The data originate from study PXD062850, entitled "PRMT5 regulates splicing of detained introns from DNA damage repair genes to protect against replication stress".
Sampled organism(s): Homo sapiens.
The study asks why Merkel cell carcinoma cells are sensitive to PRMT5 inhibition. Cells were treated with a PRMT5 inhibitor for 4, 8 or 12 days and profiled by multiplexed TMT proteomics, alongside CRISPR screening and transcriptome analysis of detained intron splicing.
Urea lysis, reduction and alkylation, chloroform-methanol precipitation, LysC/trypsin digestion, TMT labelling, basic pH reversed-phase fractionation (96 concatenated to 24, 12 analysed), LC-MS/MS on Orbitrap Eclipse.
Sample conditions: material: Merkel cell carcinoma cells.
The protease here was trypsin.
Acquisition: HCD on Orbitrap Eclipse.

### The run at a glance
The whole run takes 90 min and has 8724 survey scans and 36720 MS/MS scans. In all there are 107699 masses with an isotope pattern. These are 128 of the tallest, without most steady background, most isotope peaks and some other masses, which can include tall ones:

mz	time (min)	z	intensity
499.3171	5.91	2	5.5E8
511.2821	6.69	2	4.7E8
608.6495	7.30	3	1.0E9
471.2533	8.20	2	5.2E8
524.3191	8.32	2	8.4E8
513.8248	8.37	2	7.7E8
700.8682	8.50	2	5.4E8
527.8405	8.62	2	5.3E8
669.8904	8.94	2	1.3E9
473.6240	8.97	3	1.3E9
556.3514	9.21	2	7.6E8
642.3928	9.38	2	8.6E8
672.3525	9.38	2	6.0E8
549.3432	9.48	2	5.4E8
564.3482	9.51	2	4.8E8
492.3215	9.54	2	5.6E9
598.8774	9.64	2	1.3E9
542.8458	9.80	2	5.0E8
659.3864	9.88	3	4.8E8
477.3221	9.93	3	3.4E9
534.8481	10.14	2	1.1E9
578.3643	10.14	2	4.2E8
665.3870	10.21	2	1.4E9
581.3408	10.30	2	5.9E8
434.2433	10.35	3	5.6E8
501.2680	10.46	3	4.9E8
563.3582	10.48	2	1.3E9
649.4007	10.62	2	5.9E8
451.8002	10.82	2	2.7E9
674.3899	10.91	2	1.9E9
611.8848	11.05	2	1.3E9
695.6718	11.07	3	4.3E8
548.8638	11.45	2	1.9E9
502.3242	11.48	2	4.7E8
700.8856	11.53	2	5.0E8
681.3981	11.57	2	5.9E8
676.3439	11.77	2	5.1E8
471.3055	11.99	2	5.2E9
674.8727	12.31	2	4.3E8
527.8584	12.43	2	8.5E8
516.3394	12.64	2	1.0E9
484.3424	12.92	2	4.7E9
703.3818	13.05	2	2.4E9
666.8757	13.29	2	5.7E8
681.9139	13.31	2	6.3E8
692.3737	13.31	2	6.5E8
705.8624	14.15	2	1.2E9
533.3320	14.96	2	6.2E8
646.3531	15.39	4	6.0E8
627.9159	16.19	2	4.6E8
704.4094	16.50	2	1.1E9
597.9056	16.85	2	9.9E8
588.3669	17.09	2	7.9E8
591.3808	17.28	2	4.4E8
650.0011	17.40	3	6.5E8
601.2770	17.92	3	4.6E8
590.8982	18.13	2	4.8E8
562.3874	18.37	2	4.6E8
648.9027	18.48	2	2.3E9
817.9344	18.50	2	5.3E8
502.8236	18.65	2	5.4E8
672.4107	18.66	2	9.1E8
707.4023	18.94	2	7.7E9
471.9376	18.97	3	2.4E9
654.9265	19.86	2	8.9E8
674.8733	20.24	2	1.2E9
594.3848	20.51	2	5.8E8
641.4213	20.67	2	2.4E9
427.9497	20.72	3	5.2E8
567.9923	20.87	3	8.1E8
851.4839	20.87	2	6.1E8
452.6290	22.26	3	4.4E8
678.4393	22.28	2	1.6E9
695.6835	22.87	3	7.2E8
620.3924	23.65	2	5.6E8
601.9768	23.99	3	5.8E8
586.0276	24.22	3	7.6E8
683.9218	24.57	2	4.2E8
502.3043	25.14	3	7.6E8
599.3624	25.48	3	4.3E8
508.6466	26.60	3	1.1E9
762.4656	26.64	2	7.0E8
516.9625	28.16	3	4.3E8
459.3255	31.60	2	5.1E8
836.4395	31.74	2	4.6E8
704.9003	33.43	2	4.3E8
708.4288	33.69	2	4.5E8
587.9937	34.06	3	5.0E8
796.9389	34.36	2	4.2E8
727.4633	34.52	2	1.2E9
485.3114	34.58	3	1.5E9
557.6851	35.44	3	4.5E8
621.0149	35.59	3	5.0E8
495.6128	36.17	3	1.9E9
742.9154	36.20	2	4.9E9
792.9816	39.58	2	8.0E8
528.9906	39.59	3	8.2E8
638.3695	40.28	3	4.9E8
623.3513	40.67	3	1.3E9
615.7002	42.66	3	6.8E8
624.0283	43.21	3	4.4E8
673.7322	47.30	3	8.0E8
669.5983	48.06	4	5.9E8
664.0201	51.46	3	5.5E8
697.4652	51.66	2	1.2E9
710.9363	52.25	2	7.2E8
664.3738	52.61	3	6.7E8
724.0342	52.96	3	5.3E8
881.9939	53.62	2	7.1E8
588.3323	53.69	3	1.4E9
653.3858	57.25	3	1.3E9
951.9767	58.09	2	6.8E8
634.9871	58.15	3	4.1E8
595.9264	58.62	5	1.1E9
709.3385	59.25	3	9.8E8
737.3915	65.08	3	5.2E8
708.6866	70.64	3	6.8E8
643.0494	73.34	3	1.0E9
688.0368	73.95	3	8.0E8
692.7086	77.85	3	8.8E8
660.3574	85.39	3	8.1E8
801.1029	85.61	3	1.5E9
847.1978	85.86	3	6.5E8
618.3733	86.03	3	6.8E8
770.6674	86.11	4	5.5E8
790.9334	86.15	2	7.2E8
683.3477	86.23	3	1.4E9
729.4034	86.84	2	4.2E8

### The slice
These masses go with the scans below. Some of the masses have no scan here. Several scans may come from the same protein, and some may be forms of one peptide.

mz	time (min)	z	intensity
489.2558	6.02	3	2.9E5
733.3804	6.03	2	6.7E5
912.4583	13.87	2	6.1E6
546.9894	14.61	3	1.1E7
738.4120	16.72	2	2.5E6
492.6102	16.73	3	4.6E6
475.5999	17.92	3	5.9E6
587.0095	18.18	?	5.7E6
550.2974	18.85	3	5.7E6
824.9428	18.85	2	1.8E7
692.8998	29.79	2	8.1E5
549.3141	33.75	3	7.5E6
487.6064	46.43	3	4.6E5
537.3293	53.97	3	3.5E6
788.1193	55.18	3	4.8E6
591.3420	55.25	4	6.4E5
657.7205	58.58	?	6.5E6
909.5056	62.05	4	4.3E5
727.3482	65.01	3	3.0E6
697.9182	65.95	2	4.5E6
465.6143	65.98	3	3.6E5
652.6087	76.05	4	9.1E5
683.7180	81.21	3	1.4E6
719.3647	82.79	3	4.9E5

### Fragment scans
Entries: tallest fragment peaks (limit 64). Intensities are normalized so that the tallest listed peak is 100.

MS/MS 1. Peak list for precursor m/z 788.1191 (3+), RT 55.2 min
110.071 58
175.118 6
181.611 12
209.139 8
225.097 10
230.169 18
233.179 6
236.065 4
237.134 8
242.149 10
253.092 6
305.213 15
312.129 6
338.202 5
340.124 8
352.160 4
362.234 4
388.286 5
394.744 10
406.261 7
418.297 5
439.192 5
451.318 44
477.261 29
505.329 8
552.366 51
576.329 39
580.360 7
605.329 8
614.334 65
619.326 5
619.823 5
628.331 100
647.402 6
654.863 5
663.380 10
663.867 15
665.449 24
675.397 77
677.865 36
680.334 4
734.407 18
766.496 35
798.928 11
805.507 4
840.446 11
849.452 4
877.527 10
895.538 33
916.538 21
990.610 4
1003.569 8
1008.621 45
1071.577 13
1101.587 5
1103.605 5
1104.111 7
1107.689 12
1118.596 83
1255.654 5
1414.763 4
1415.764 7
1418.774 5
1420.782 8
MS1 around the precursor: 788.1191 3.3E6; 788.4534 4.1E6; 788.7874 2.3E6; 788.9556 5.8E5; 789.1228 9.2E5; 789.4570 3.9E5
Match: [+304.2071]-GDVVLQSDHVIETLTK[+304.2071]
Certainty: 99%
Also possible: none close
What each peak is:
110.071	immonium H
209.139	int(HV-CO)
225.097	int(DH-CO)
237.134	int(HV)
242.149	int(LQ)
253.092	int(DH)
305.213	intact tag
340.124	int(SDH)
352.160	int(DHV)
362.234	b1
439.192	int(SDHV)
451.318	y1
477.261	b2
552.366	y2
576.329	b3
619.326	b9-H2O++
619.823	b9-NH3++
628.331	b9++
647.402	a4
665.449	y3
675.397	b4
677.865	b10++
734.407	b11++
766.496	y4
798.928	b12++
840.446	b13-H2O++
849.452	b13++
877.527	y5-H2O
895.538	y5
916.538	b6
990.610	y6-H2O
1003.569	b7
1008.621	y6
1107.689	y7
1118.596	b8
1255.654	b9

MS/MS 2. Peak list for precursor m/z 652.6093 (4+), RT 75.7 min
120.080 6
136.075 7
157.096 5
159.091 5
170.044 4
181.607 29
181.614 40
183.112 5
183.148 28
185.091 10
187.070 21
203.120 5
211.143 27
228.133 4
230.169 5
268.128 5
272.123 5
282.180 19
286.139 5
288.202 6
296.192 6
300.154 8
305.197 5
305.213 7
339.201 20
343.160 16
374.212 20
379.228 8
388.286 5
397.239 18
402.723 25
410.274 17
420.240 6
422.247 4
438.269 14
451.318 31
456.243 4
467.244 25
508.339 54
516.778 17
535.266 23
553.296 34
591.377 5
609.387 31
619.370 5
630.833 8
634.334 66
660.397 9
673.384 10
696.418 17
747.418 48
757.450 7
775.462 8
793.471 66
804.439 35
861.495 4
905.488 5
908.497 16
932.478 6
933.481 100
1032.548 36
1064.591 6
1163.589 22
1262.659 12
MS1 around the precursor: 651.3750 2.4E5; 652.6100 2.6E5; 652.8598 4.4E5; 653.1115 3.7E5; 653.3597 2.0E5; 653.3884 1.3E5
Match: [+304.2071]-DDVIGEVMVPLAGVDPSTGK[+304.2071]
Certainty: 99%
Also possible: none close
What each peak is:
157.096	int(GV)
183.148	int(PL-CO)
185.091	int(PS)
187.070	int(GE)
211.143	int(PL)
228.133	int(AGV)
268.128	int(GEV-H2O)
272.123	int(GVD)
282.180	int(PLA)
286.139	int(GEV)
296.192	y3-H2O++
300.154	int(IGE)
305.197	y3++
305.213	intact tag
339.201	int(PLAG)
343.160	int(AGVD)
397.239	y5++
420.240	b1
438.269	int(PLAGV)
451.318	y1
508.339	y2
535.266	b2
553.296	int(PLAGVD)
591.377	y3-H2O
609.387	y3
634.334	b3
673.384	y11++
696.418	y4
747.418	b4
775.462	y5-H2O
793.471	y5
804.439	b5
905.488	a6
908.497	y6
933.481	b6
1032.548	b7
1064.591	y8
1163.589	b8
1262.659	b9

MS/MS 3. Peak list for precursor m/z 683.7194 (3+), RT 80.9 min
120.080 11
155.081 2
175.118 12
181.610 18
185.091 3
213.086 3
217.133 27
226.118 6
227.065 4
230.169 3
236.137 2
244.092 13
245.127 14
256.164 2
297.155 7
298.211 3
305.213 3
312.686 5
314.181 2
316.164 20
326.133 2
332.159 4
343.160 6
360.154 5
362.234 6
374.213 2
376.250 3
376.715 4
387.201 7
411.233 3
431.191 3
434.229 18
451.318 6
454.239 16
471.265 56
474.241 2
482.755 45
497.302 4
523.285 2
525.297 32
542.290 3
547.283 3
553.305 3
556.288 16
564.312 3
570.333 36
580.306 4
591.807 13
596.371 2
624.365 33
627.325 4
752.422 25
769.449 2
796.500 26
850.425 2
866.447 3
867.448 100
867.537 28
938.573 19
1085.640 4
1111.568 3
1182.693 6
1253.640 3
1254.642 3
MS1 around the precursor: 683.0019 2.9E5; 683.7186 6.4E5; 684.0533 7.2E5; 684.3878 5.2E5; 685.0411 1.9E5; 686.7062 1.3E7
Match: [+304.2071]-GYVQDPFAALLVPGAAR
Certainty: 99%
Also possible: none close
What each peak is:
120.080	immonium F
155.081	int(PG)
175.118	y1
185.091	int(DP-CO)
213.086	int(DP)
217.133	int(PF-CO)
226.118	int(PGA)
236.137	y5++
244.092	int(QD)
245.127	int(PF)
256.164	int(AAL)
297.155	int(PGAA)
298.211	int(ALL)
305.213	intact tag
316.164	int(PFA)
343.160	int(VQD)
360.154	int(DPF)
362.234	b1
374.213	y4
387.201	int(PFAA)
431.191	int(DPFA)
454.239	y5-NH3
471.265	y5
497.302	a2
525.297	b2
553.305	y6-NH3
570.333	y6
596.371	a3
624.365	b3
752.422	b4
796.500	y8
850.425	b5-NH3
867.448	b5
867.537	y9
938.573	y10
1085.640	y11
1111.568	b7
1182.693	y12
1253.640	b9
1254.642	b9 13C

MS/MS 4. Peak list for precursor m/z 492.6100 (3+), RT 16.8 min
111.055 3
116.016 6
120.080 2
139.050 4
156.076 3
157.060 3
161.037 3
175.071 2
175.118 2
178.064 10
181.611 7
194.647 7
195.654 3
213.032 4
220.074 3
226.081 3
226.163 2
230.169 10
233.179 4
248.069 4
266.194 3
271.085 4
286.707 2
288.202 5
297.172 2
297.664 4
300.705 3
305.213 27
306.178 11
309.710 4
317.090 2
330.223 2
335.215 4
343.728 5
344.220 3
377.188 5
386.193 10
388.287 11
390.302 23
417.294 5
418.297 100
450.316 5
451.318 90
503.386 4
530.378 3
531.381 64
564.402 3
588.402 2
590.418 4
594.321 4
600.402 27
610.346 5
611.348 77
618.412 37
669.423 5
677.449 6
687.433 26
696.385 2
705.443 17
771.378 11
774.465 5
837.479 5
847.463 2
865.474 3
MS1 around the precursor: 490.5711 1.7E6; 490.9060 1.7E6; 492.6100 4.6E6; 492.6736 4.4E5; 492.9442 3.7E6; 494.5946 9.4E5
Match: [+304.2071]-ILSSC[+57.0215]C[+57.0215]K[+304.2071]
Certainty: 99%
Also possible: none close
What each peak is:
157.060	int(SS-H2O)
175.071	int(SS)
220.074	int(SC[+57.0215]-CO)
226.163	y1++
248.069	int(SC[+57.0215])
297.664	y2-NH3++
305.213	intact tag
306.178	y2++
386.193	y3++
390.302	a1
418.297	b1
451.318	y1
503.386	a2
531.381	b2
590.418	a3
594.321	y2-NH3
600.402	b3-H2O
611.348	y2
618.412	b3
677.449	a4
687.433	b4-H2O
705.443	b4
771.378	y3
837.479	a5
847.463	b5-H2O
865.474	b5

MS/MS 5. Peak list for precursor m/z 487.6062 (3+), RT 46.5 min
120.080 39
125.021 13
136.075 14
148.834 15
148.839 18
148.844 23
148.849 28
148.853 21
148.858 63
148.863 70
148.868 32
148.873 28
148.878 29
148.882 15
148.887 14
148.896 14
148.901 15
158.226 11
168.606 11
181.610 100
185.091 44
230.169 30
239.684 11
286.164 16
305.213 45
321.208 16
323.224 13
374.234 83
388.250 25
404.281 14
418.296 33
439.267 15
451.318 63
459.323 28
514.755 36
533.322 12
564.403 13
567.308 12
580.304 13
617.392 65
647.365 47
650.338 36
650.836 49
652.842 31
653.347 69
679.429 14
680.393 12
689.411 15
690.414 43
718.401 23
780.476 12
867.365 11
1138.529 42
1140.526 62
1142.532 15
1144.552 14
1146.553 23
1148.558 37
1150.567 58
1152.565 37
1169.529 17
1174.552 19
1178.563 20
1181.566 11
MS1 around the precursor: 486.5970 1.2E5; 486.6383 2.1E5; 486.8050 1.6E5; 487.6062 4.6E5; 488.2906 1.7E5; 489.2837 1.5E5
Match: no reliable match

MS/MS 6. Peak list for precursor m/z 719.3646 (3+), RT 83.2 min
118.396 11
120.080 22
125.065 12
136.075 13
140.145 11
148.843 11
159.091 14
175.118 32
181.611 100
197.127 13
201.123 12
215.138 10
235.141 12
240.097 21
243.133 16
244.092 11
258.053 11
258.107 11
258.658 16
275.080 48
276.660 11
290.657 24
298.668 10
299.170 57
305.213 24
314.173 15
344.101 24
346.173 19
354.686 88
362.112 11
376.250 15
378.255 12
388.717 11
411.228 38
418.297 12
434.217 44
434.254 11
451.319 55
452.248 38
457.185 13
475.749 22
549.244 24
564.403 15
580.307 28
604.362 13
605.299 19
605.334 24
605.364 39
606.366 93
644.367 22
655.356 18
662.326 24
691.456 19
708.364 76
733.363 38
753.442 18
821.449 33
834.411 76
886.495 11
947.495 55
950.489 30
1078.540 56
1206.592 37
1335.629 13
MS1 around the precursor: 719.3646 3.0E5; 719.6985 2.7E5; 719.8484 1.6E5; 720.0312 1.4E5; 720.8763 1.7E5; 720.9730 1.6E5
Match: [+304.2071]-M[+15.9949]QQLEQMLTALDQMR
Certainty: 99%
Also possible: none close
What each peak is:
175.118	y1
305.213	intact tag
434.217	y3
452.248	b1
549.244	y4
580.307	b2
644.367	b3-CH4SO
662.326	y5
708.364	b3
733.363	y6
821.449	b4
834.411	y7
886.495	b5-CH4SO
947.495	y8
950.489	b5
1078.540	b6
1206.592	y10
1335.629	y11

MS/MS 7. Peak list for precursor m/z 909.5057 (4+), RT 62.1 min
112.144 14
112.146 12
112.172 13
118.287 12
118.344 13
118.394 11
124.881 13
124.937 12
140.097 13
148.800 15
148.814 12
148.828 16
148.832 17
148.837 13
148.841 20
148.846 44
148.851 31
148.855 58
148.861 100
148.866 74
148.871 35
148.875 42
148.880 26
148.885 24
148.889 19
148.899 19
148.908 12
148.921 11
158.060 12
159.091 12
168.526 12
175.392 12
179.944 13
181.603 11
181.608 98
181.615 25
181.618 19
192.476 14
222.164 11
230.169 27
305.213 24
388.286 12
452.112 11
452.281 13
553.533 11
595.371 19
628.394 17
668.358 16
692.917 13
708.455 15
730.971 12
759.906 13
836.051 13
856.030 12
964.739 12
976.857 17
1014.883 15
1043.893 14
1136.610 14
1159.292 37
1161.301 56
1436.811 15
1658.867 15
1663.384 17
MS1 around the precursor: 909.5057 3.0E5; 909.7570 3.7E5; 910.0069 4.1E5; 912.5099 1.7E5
Match: [+304.2071]-FSESSK[+304.2071]EGGVTFTWVEK[+304.2071]DISGK[+304.2071]
Certainty: 90%
Also possible: none close
What each peak is:
159.091	immonium W
305.213	intact tag
452.281	b1
595.371	y3
628.394	y6++
668.358	b3
692.917	y7++
708.455	y4

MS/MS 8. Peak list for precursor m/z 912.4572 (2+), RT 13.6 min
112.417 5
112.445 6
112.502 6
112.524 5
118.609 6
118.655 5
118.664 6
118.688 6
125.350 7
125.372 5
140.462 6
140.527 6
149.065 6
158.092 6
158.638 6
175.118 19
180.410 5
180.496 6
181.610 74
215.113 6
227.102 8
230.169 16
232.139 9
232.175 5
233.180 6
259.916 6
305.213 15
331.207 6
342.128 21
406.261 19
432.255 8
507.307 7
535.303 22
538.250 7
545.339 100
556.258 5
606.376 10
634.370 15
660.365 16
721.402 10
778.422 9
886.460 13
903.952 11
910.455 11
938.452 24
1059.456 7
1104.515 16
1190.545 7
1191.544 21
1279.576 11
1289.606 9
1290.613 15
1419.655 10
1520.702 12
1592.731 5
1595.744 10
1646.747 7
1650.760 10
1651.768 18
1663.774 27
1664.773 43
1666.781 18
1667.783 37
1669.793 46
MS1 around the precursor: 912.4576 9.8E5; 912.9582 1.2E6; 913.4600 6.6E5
Match: [+304.2071]-TEVSGC[+57.0215]PEDLTVGR
Certainty: 99%
Also possible: none close
What each peak is:
158.092	y1-NH3
175.118	y1
215.113	y2-NH3
232.139	y2
305.213	intact tag
331.207	y3
342.128	int(PED)
406.261	b1
432.255	y4
507.307	a2
535.303	b2
545.339	y5
556.258	int(PEDLT)
606.376	a3
634.370	b3
660.365	y6
721.402	b4
778.422	b5
886.460	y8
910.455	a6
938.452	b6
1190.545	y11
1279.576	b9
1289.606	y12

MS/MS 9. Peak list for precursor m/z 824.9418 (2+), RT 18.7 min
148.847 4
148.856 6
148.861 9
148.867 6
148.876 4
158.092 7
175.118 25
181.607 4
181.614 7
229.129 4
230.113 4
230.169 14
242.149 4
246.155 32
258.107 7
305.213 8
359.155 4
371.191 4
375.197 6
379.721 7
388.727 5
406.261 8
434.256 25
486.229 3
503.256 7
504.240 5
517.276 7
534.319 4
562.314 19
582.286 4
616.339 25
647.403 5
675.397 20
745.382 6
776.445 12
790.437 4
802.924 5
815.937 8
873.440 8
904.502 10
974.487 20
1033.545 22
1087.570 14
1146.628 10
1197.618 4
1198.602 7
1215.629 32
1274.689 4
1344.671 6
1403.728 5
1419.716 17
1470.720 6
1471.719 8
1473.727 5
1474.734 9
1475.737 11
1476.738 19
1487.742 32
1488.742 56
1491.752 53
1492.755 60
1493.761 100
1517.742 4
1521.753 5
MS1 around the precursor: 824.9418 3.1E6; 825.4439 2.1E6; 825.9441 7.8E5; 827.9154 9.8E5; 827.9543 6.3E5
Match: [+304.2071]-EQLTQELQEAR
Certainty: 99%
Also possible: none close
What each peak is:
158.092	y1-NH3
175.118	y1
229.129	y2-NH3
230.113	int(TQ)
242.149	int(QL)
246.155	y2
258.107	int(QE)
305.213	intact tag
359.155	int(TQE)
371.191	int(QEL)
375.197	y3
406.261	a1
434.256	b1
486.229	y4-NH3
503.256	y4
534.319	a2
562.314	b2
616.339	y5
647.403	a3
675.397	b3
745.382	y6
776.445	b4
815.937	precursor-H2O++
873.440	y7
904.502	b5
974.487	y8
1033.545	b6
1087.570	y9
1146.628	b7
1197.618	y10-H2O
1198.602	y10-NH3
1215.629	y10
1274.689	b8
1403.728	b9

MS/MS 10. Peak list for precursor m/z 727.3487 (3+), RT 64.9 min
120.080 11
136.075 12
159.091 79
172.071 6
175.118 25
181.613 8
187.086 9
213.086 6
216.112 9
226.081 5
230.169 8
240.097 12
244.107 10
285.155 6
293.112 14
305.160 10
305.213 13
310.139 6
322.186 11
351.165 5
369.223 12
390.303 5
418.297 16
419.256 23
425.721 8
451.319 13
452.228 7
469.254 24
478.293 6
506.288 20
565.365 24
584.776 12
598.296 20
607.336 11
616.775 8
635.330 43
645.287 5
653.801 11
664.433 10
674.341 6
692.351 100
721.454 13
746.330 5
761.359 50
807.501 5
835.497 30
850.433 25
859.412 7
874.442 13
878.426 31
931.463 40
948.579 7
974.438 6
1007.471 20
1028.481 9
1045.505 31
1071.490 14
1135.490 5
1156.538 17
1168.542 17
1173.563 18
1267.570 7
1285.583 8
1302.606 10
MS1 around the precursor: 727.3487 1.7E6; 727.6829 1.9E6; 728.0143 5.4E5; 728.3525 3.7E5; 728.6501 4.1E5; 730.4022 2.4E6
Match: [+304.2071]-NSEGWEQNGLYEFFR
Certainty: 99%
Also possible: none close
What each peak is:
120.080	immonium F
136.075	immonium Y
159.091	immonium W
172.071	int(NG)
175.118	y1
216.112	int(GW-CO)
244.107	int(GW)
285.155	int(NGL)
293.112	int(YE)
305.160	y2-NH3
305.213	intact tag
322.186	y2
419.256	b1
452.228	y3-NH3
469.254	y3
478.293	a2
506.288	b2
598.296	y4
607.336	a3
635.330	b3
674.341	b4-H2O
692.351	b4
761.359	y5
850.433	a5
874.442	y6
878.426	b5
931.463	y7
1007.471	b6
1028.481	y8-NH3
1045.505	y8
1156.538	y9-NH3
1173.563	y9
1285.583	y10-NH3
1302.606	y10

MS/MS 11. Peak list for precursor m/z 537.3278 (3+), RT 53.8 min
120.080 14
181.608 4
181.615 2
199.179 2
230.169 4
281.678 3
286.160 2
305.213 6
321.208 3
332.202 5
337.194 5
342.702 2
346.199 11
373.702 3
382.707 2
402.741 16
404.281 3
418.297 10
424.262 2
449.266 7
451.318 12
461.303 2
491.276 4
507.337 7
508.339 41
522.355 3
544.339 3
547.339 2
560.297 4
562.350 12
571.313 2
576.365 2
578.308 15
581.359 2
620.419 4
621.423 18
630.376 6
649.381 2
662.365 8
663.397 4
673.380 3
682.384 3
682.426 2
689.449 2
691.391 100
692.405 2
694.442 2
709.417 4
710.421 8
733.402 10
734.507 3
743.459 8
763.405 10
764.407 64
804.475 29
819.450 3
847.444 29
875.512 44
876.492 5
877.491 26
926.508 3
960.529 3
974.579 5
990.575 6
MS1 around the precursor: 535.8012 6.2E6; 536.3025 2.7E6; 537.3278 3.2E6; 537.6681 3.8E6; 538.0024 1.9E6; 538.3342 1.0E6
Match: [+304.2071]-SDALQLGLGK[+304.2071]
Certainty: 98%
Also possible: none close
What each peak is:
305.213	intact tag
451.318	y1
508.339	y2
560.297	b3-H2O
578.308	b3
621.423	y3
663.397	a4
673.380	b4-H2O
691.391	b4
819.450	b5

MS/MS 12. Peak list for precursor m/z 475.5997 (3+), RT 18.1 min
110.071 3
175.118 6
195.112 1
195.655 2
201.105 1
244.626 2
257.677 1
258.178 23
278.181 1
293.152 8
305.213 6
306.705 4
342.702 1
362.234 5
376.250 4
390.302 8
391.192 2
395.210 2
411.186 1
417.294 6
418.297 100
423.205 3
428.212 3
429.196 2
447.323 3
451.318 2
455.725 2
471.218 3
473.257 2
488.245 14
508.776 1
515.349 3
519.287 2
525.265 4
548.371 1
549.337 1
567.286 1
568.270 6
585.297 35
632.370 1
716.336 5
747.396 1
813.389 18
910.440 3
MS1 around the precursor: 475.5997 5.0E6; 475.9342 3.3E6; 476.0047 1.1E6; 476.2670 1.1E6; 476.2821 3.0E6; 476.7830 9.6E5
Match: [+304.2071]-LPPPMPPSER
Certainty: 99%
Also possible: none close
What each peak is:
175.118	y1
195.112	int(PP)
244.626	y4++
293.152	y5++
305.213	intact tag
390.302	a1
391.192	y3
411.186	int(PPSE)
418.297	b1
423.205	int(PPPM)
455.725	y8++
471.218	y4-NH3
488.245	y4
515.349	b2
567.286	y5-H2O
568.270	y5-NH3
585.297	y5
716.336	y6
813.389	y7
910.440	y8

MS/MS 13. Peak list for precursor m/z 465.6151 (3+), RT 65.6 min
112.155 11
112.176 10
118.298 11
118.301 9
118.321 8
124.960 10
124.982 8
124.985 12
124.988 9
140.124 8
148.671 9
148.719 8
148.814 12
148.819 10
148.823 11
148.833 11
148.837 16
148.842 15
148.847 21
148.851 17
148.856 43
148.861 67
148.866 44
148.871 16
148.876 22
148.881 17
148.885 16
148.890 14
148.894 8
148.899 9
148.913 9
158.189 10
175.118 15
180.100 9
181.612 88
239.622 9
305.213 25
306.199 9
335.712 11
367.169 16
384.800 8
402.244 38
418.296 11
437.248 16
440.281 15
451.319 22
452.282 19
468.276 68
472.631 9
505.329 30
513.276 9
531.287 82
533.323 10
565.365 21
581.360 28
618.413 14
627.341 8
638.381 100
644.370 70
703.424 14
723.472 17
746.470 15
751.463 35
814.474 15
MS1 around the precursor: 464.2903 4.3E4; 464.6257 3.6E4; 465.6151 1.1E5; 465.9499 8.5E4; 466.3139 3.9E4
Match: [+304.2071]-YLGLLENLR
Certainty: 99%
Also possible: none close
What each peak is:
175.118	y1
305.213	intact tag
402.244	y3
440.281	a1
468.276	b1
513.276	y4-H2O
531.287	y4
581.360	b2
627.341	y5-NH3
638.381	b3
644.370	y5
723.472	a4
751.463	b4
814.474	y7

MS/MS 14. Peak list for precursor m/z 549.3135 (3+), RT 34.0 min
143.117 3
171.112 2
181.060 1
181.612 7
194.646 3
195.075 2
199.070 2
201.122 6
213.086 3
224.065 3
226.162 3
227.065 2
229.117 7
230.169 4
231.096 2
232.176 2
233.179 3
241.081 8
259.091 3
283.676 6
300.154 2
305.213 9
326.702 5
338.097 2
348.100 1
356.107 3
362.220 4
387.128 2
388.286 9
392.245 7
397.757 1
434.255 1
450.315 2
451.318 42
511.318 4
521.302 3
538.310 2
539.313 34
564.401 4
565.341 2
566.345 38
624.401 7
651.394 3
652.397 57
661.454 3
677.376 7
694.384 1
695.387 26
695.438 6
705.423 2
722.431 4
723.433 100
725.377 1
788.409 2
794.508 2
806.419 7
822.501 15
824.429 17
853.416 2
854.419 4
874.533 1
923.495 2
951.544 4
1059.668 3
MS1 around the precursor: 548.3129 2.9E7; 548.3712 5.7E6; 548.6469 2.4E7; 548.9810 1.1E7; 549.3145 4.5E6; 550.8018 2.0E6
Match: [+304.2071]-SFLAVEEDK[+304.2071]
Certainty: 99%
Also possible: none close
What each peak is:
143.117	int(AV-CO)
171.112	int(AV)
201.122	int(VE-CO)
226.162	y1++
229.117	int(VE)
231.096	int(EE-CO)
241.081	int(EE-H2O)
259.091	int(EE)
283.676	y2++
300.154	int(AVE)
305.213	intact tag
392.245	b1
451.318	y1
511.318	a2
521.302	b2-H2O
539.313	b2
566.345	y2
624.401	a3
652.397	b3
677.376	y3-H2O
695.387	y3
695.438	a4
705.423	b4-H2O
723.433	b4
794.508	a5
806.419	y4-H2O
822.501	b5
824.429	y4
923.495	y5
951.544	b6

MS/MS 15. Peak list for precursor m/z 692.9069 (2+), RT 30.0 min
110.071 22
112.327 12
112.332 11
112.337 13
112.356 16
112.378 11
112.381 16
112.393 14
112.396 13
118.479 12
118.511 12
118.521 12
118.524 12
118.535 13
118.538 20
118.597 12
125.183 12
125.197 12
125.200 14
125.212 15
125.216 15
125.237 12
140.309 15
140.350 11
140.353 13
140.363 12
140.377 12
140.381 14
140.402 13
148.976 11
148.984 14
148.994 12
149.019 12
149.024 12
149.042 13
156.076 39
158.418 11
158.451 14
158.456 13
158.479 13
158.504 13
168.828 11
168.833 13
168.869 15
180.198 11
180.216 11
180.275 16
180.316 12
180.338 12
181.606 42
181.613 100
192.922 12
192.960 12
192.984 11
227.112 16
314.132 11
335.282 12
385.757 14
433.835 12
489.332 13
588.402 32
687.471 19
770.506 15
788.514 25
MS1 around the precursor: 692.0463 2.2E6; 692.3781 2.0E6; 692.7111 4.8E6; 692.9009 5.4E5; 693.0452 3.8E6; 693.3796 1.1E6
Match: [+304.2071]-ALVVTIQEAH
Certainty: 99%
Also possible: none close
What each peak is:
110.071	immonium H
156.076	y1
227.112	y2
489.332	b2
588.402	b3
687.471	b4
770.506	b5-H2O
788.514	b5

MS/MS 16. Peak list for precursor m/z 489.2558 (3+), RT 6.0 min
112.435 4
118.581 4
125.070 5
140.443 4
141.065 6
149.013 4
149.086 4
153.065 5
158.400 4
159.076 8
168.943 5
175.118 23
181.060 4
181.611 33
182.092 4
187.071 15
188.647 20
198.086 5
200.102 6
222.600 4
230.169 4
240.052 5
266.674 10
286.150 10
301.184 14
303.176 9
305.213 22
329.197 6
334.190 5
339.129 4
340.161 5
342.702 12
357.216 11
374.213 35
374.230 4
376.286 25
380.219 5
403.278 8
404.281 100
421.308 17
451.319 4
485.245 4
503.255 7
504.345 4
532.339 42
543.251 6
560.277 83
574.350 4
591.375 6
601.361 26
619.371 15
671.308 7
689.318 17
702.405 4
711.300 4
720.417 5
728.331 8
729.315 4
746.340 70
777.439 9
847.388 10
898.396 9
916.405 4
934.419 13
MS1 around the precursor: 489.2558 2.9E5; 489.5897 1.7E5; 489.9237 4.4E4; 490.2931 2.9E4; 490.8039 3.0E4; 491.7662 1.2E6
Match: [+304.2071]-VQSTGEGEAQR
Certainty: 99%
Also possible: none close
What each peak is:
141.065	int(TG-H2O)
159.076	int(TG)
175.118	y1
187.071	int(GE)
200.102	int(AQ)
286.150	y2-NH3
303.176	y2
305.213	intact tag
374.213	y3
376.286	a1
404.281	b1
485.245	y4-H2O
503.255	y4
504.345	a2
532.339	b2
543.251	y5-NH3
560.277	y5
591.375	a3
601.361	b3-H2O
619.371	b3
671.308	y6-H2O
689.318	y6
702.405	b4-H2O
720.417	b4
728.331	y7-H2O
729.315	y7-NH3
746.340	y7
777.439	b5
847.388	y8
916.405	y9-H2O
934.419	y9

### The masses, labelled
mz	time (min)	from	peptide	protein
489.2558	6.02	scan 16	[+304.2071]-VQSTGEGEAQR	FAM91A1
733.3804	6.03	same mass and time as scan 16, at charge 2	[+304.2071]-VQSTGEGEAQR	FAM91A1
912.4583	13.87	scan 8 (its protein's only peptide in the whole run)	[+304.2071]-TEVSGC[+57.0215]PEDLTVGR	NOL4L (rests on one peptide)
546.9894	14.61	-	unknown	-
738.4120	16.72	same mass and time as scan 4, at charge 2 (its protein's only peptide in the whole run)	[+304.2071]-ILSSC[+57.0215]C[+57.0215]K[+304.2071]	STXBP2 (rests on one peptide)
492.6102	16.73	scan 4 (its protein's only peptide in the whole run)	[+304.2071]-ILSSC[+57.0215]C[+57.0215]K[+304.2071]	STXBP2 (rests on one peptide)
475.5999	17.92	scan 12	[+304.2071]-LPPPMPPSER	CHERP
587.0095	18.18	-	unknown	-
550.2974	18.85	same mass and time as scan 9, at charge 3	[+304.2071]-EQLTQELQEAR	GRIPAP1
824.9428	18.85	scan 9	[+304.2071]-EQLTQELQEAR	GRIPAP1
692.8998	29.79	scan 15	[+304.2071]-ALVVTIQEAH	SYT11
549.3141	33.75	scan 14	[+304.2071]-SFLAVEEDK[+304.2071]	CHERP
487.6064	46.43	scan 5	unknown	-
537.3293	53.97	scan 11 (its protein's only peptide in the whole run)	[+304.2071]-SDALQLGLGK[+304.2071]	PLAU (rests on one peptide)
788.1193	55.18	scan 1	[+304.2071]-GDVVLQSDHVIETLTK[+304.2071]	MYO1C
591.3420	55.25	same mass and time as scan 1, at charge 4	[+304.2071]-GDVVLQSDHVIETLTK[+304.2071]	MYO1C
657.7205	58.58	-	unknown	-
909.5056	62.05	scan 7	[+304.2071]-FSESSK[+304.2071]EGGVTFTWVEK[+304.2071]DISGK[+304.2071]	STAT3
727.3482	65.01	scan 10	[+304.2071]-NSEGWEQNGLYEFFR	CHERP
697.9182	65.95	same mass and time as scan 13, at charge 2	[+304.2071]-YLGLLENLR	MYO1C
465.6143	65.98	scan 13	[+304.2071]-YLGLLENLR	MYO1C
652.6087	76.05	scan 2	[+304.2071]-DDVIGEVMVPLAGVDPSTGK[+304.2071]	SYT11
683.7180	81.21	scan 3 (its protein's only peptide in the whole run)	[+304.2071]-GYVQDPFAALLVPGAAR	LCMT2 (rests on one peptide)
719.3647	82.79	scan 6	[+304.2071]-M[+15.9949]QQLEQMLTALDQMR	STAT3

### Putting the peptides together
- Scans 1 and 13: 2 peptides of Unconventional myosin-Ic (MYO1C, O00159). These scans cover residues 648-656 and 990-1005 of its 1063 residues.
- Scans 2 and 15: 2 peptides of Synaptotagmin-11 (SYT11, Q9BT88). These scans cover residues 173-182 and 255-274 of its 431 residues.
- Scans 6 and 7: 2 peptides of Signal transducer and activator of transcription 3 (STAT3, P40763). These scans cover residues 200-214 and 610-631 of its 770 residues.
- Scans 10, 12 and 14: 3 peptides of Calcium homeostasis endoplasmic reticulum protein (CHERP, Q8IWX8). These scans cover residues 248-256, 676-685 and 704-718 of its 916 residues.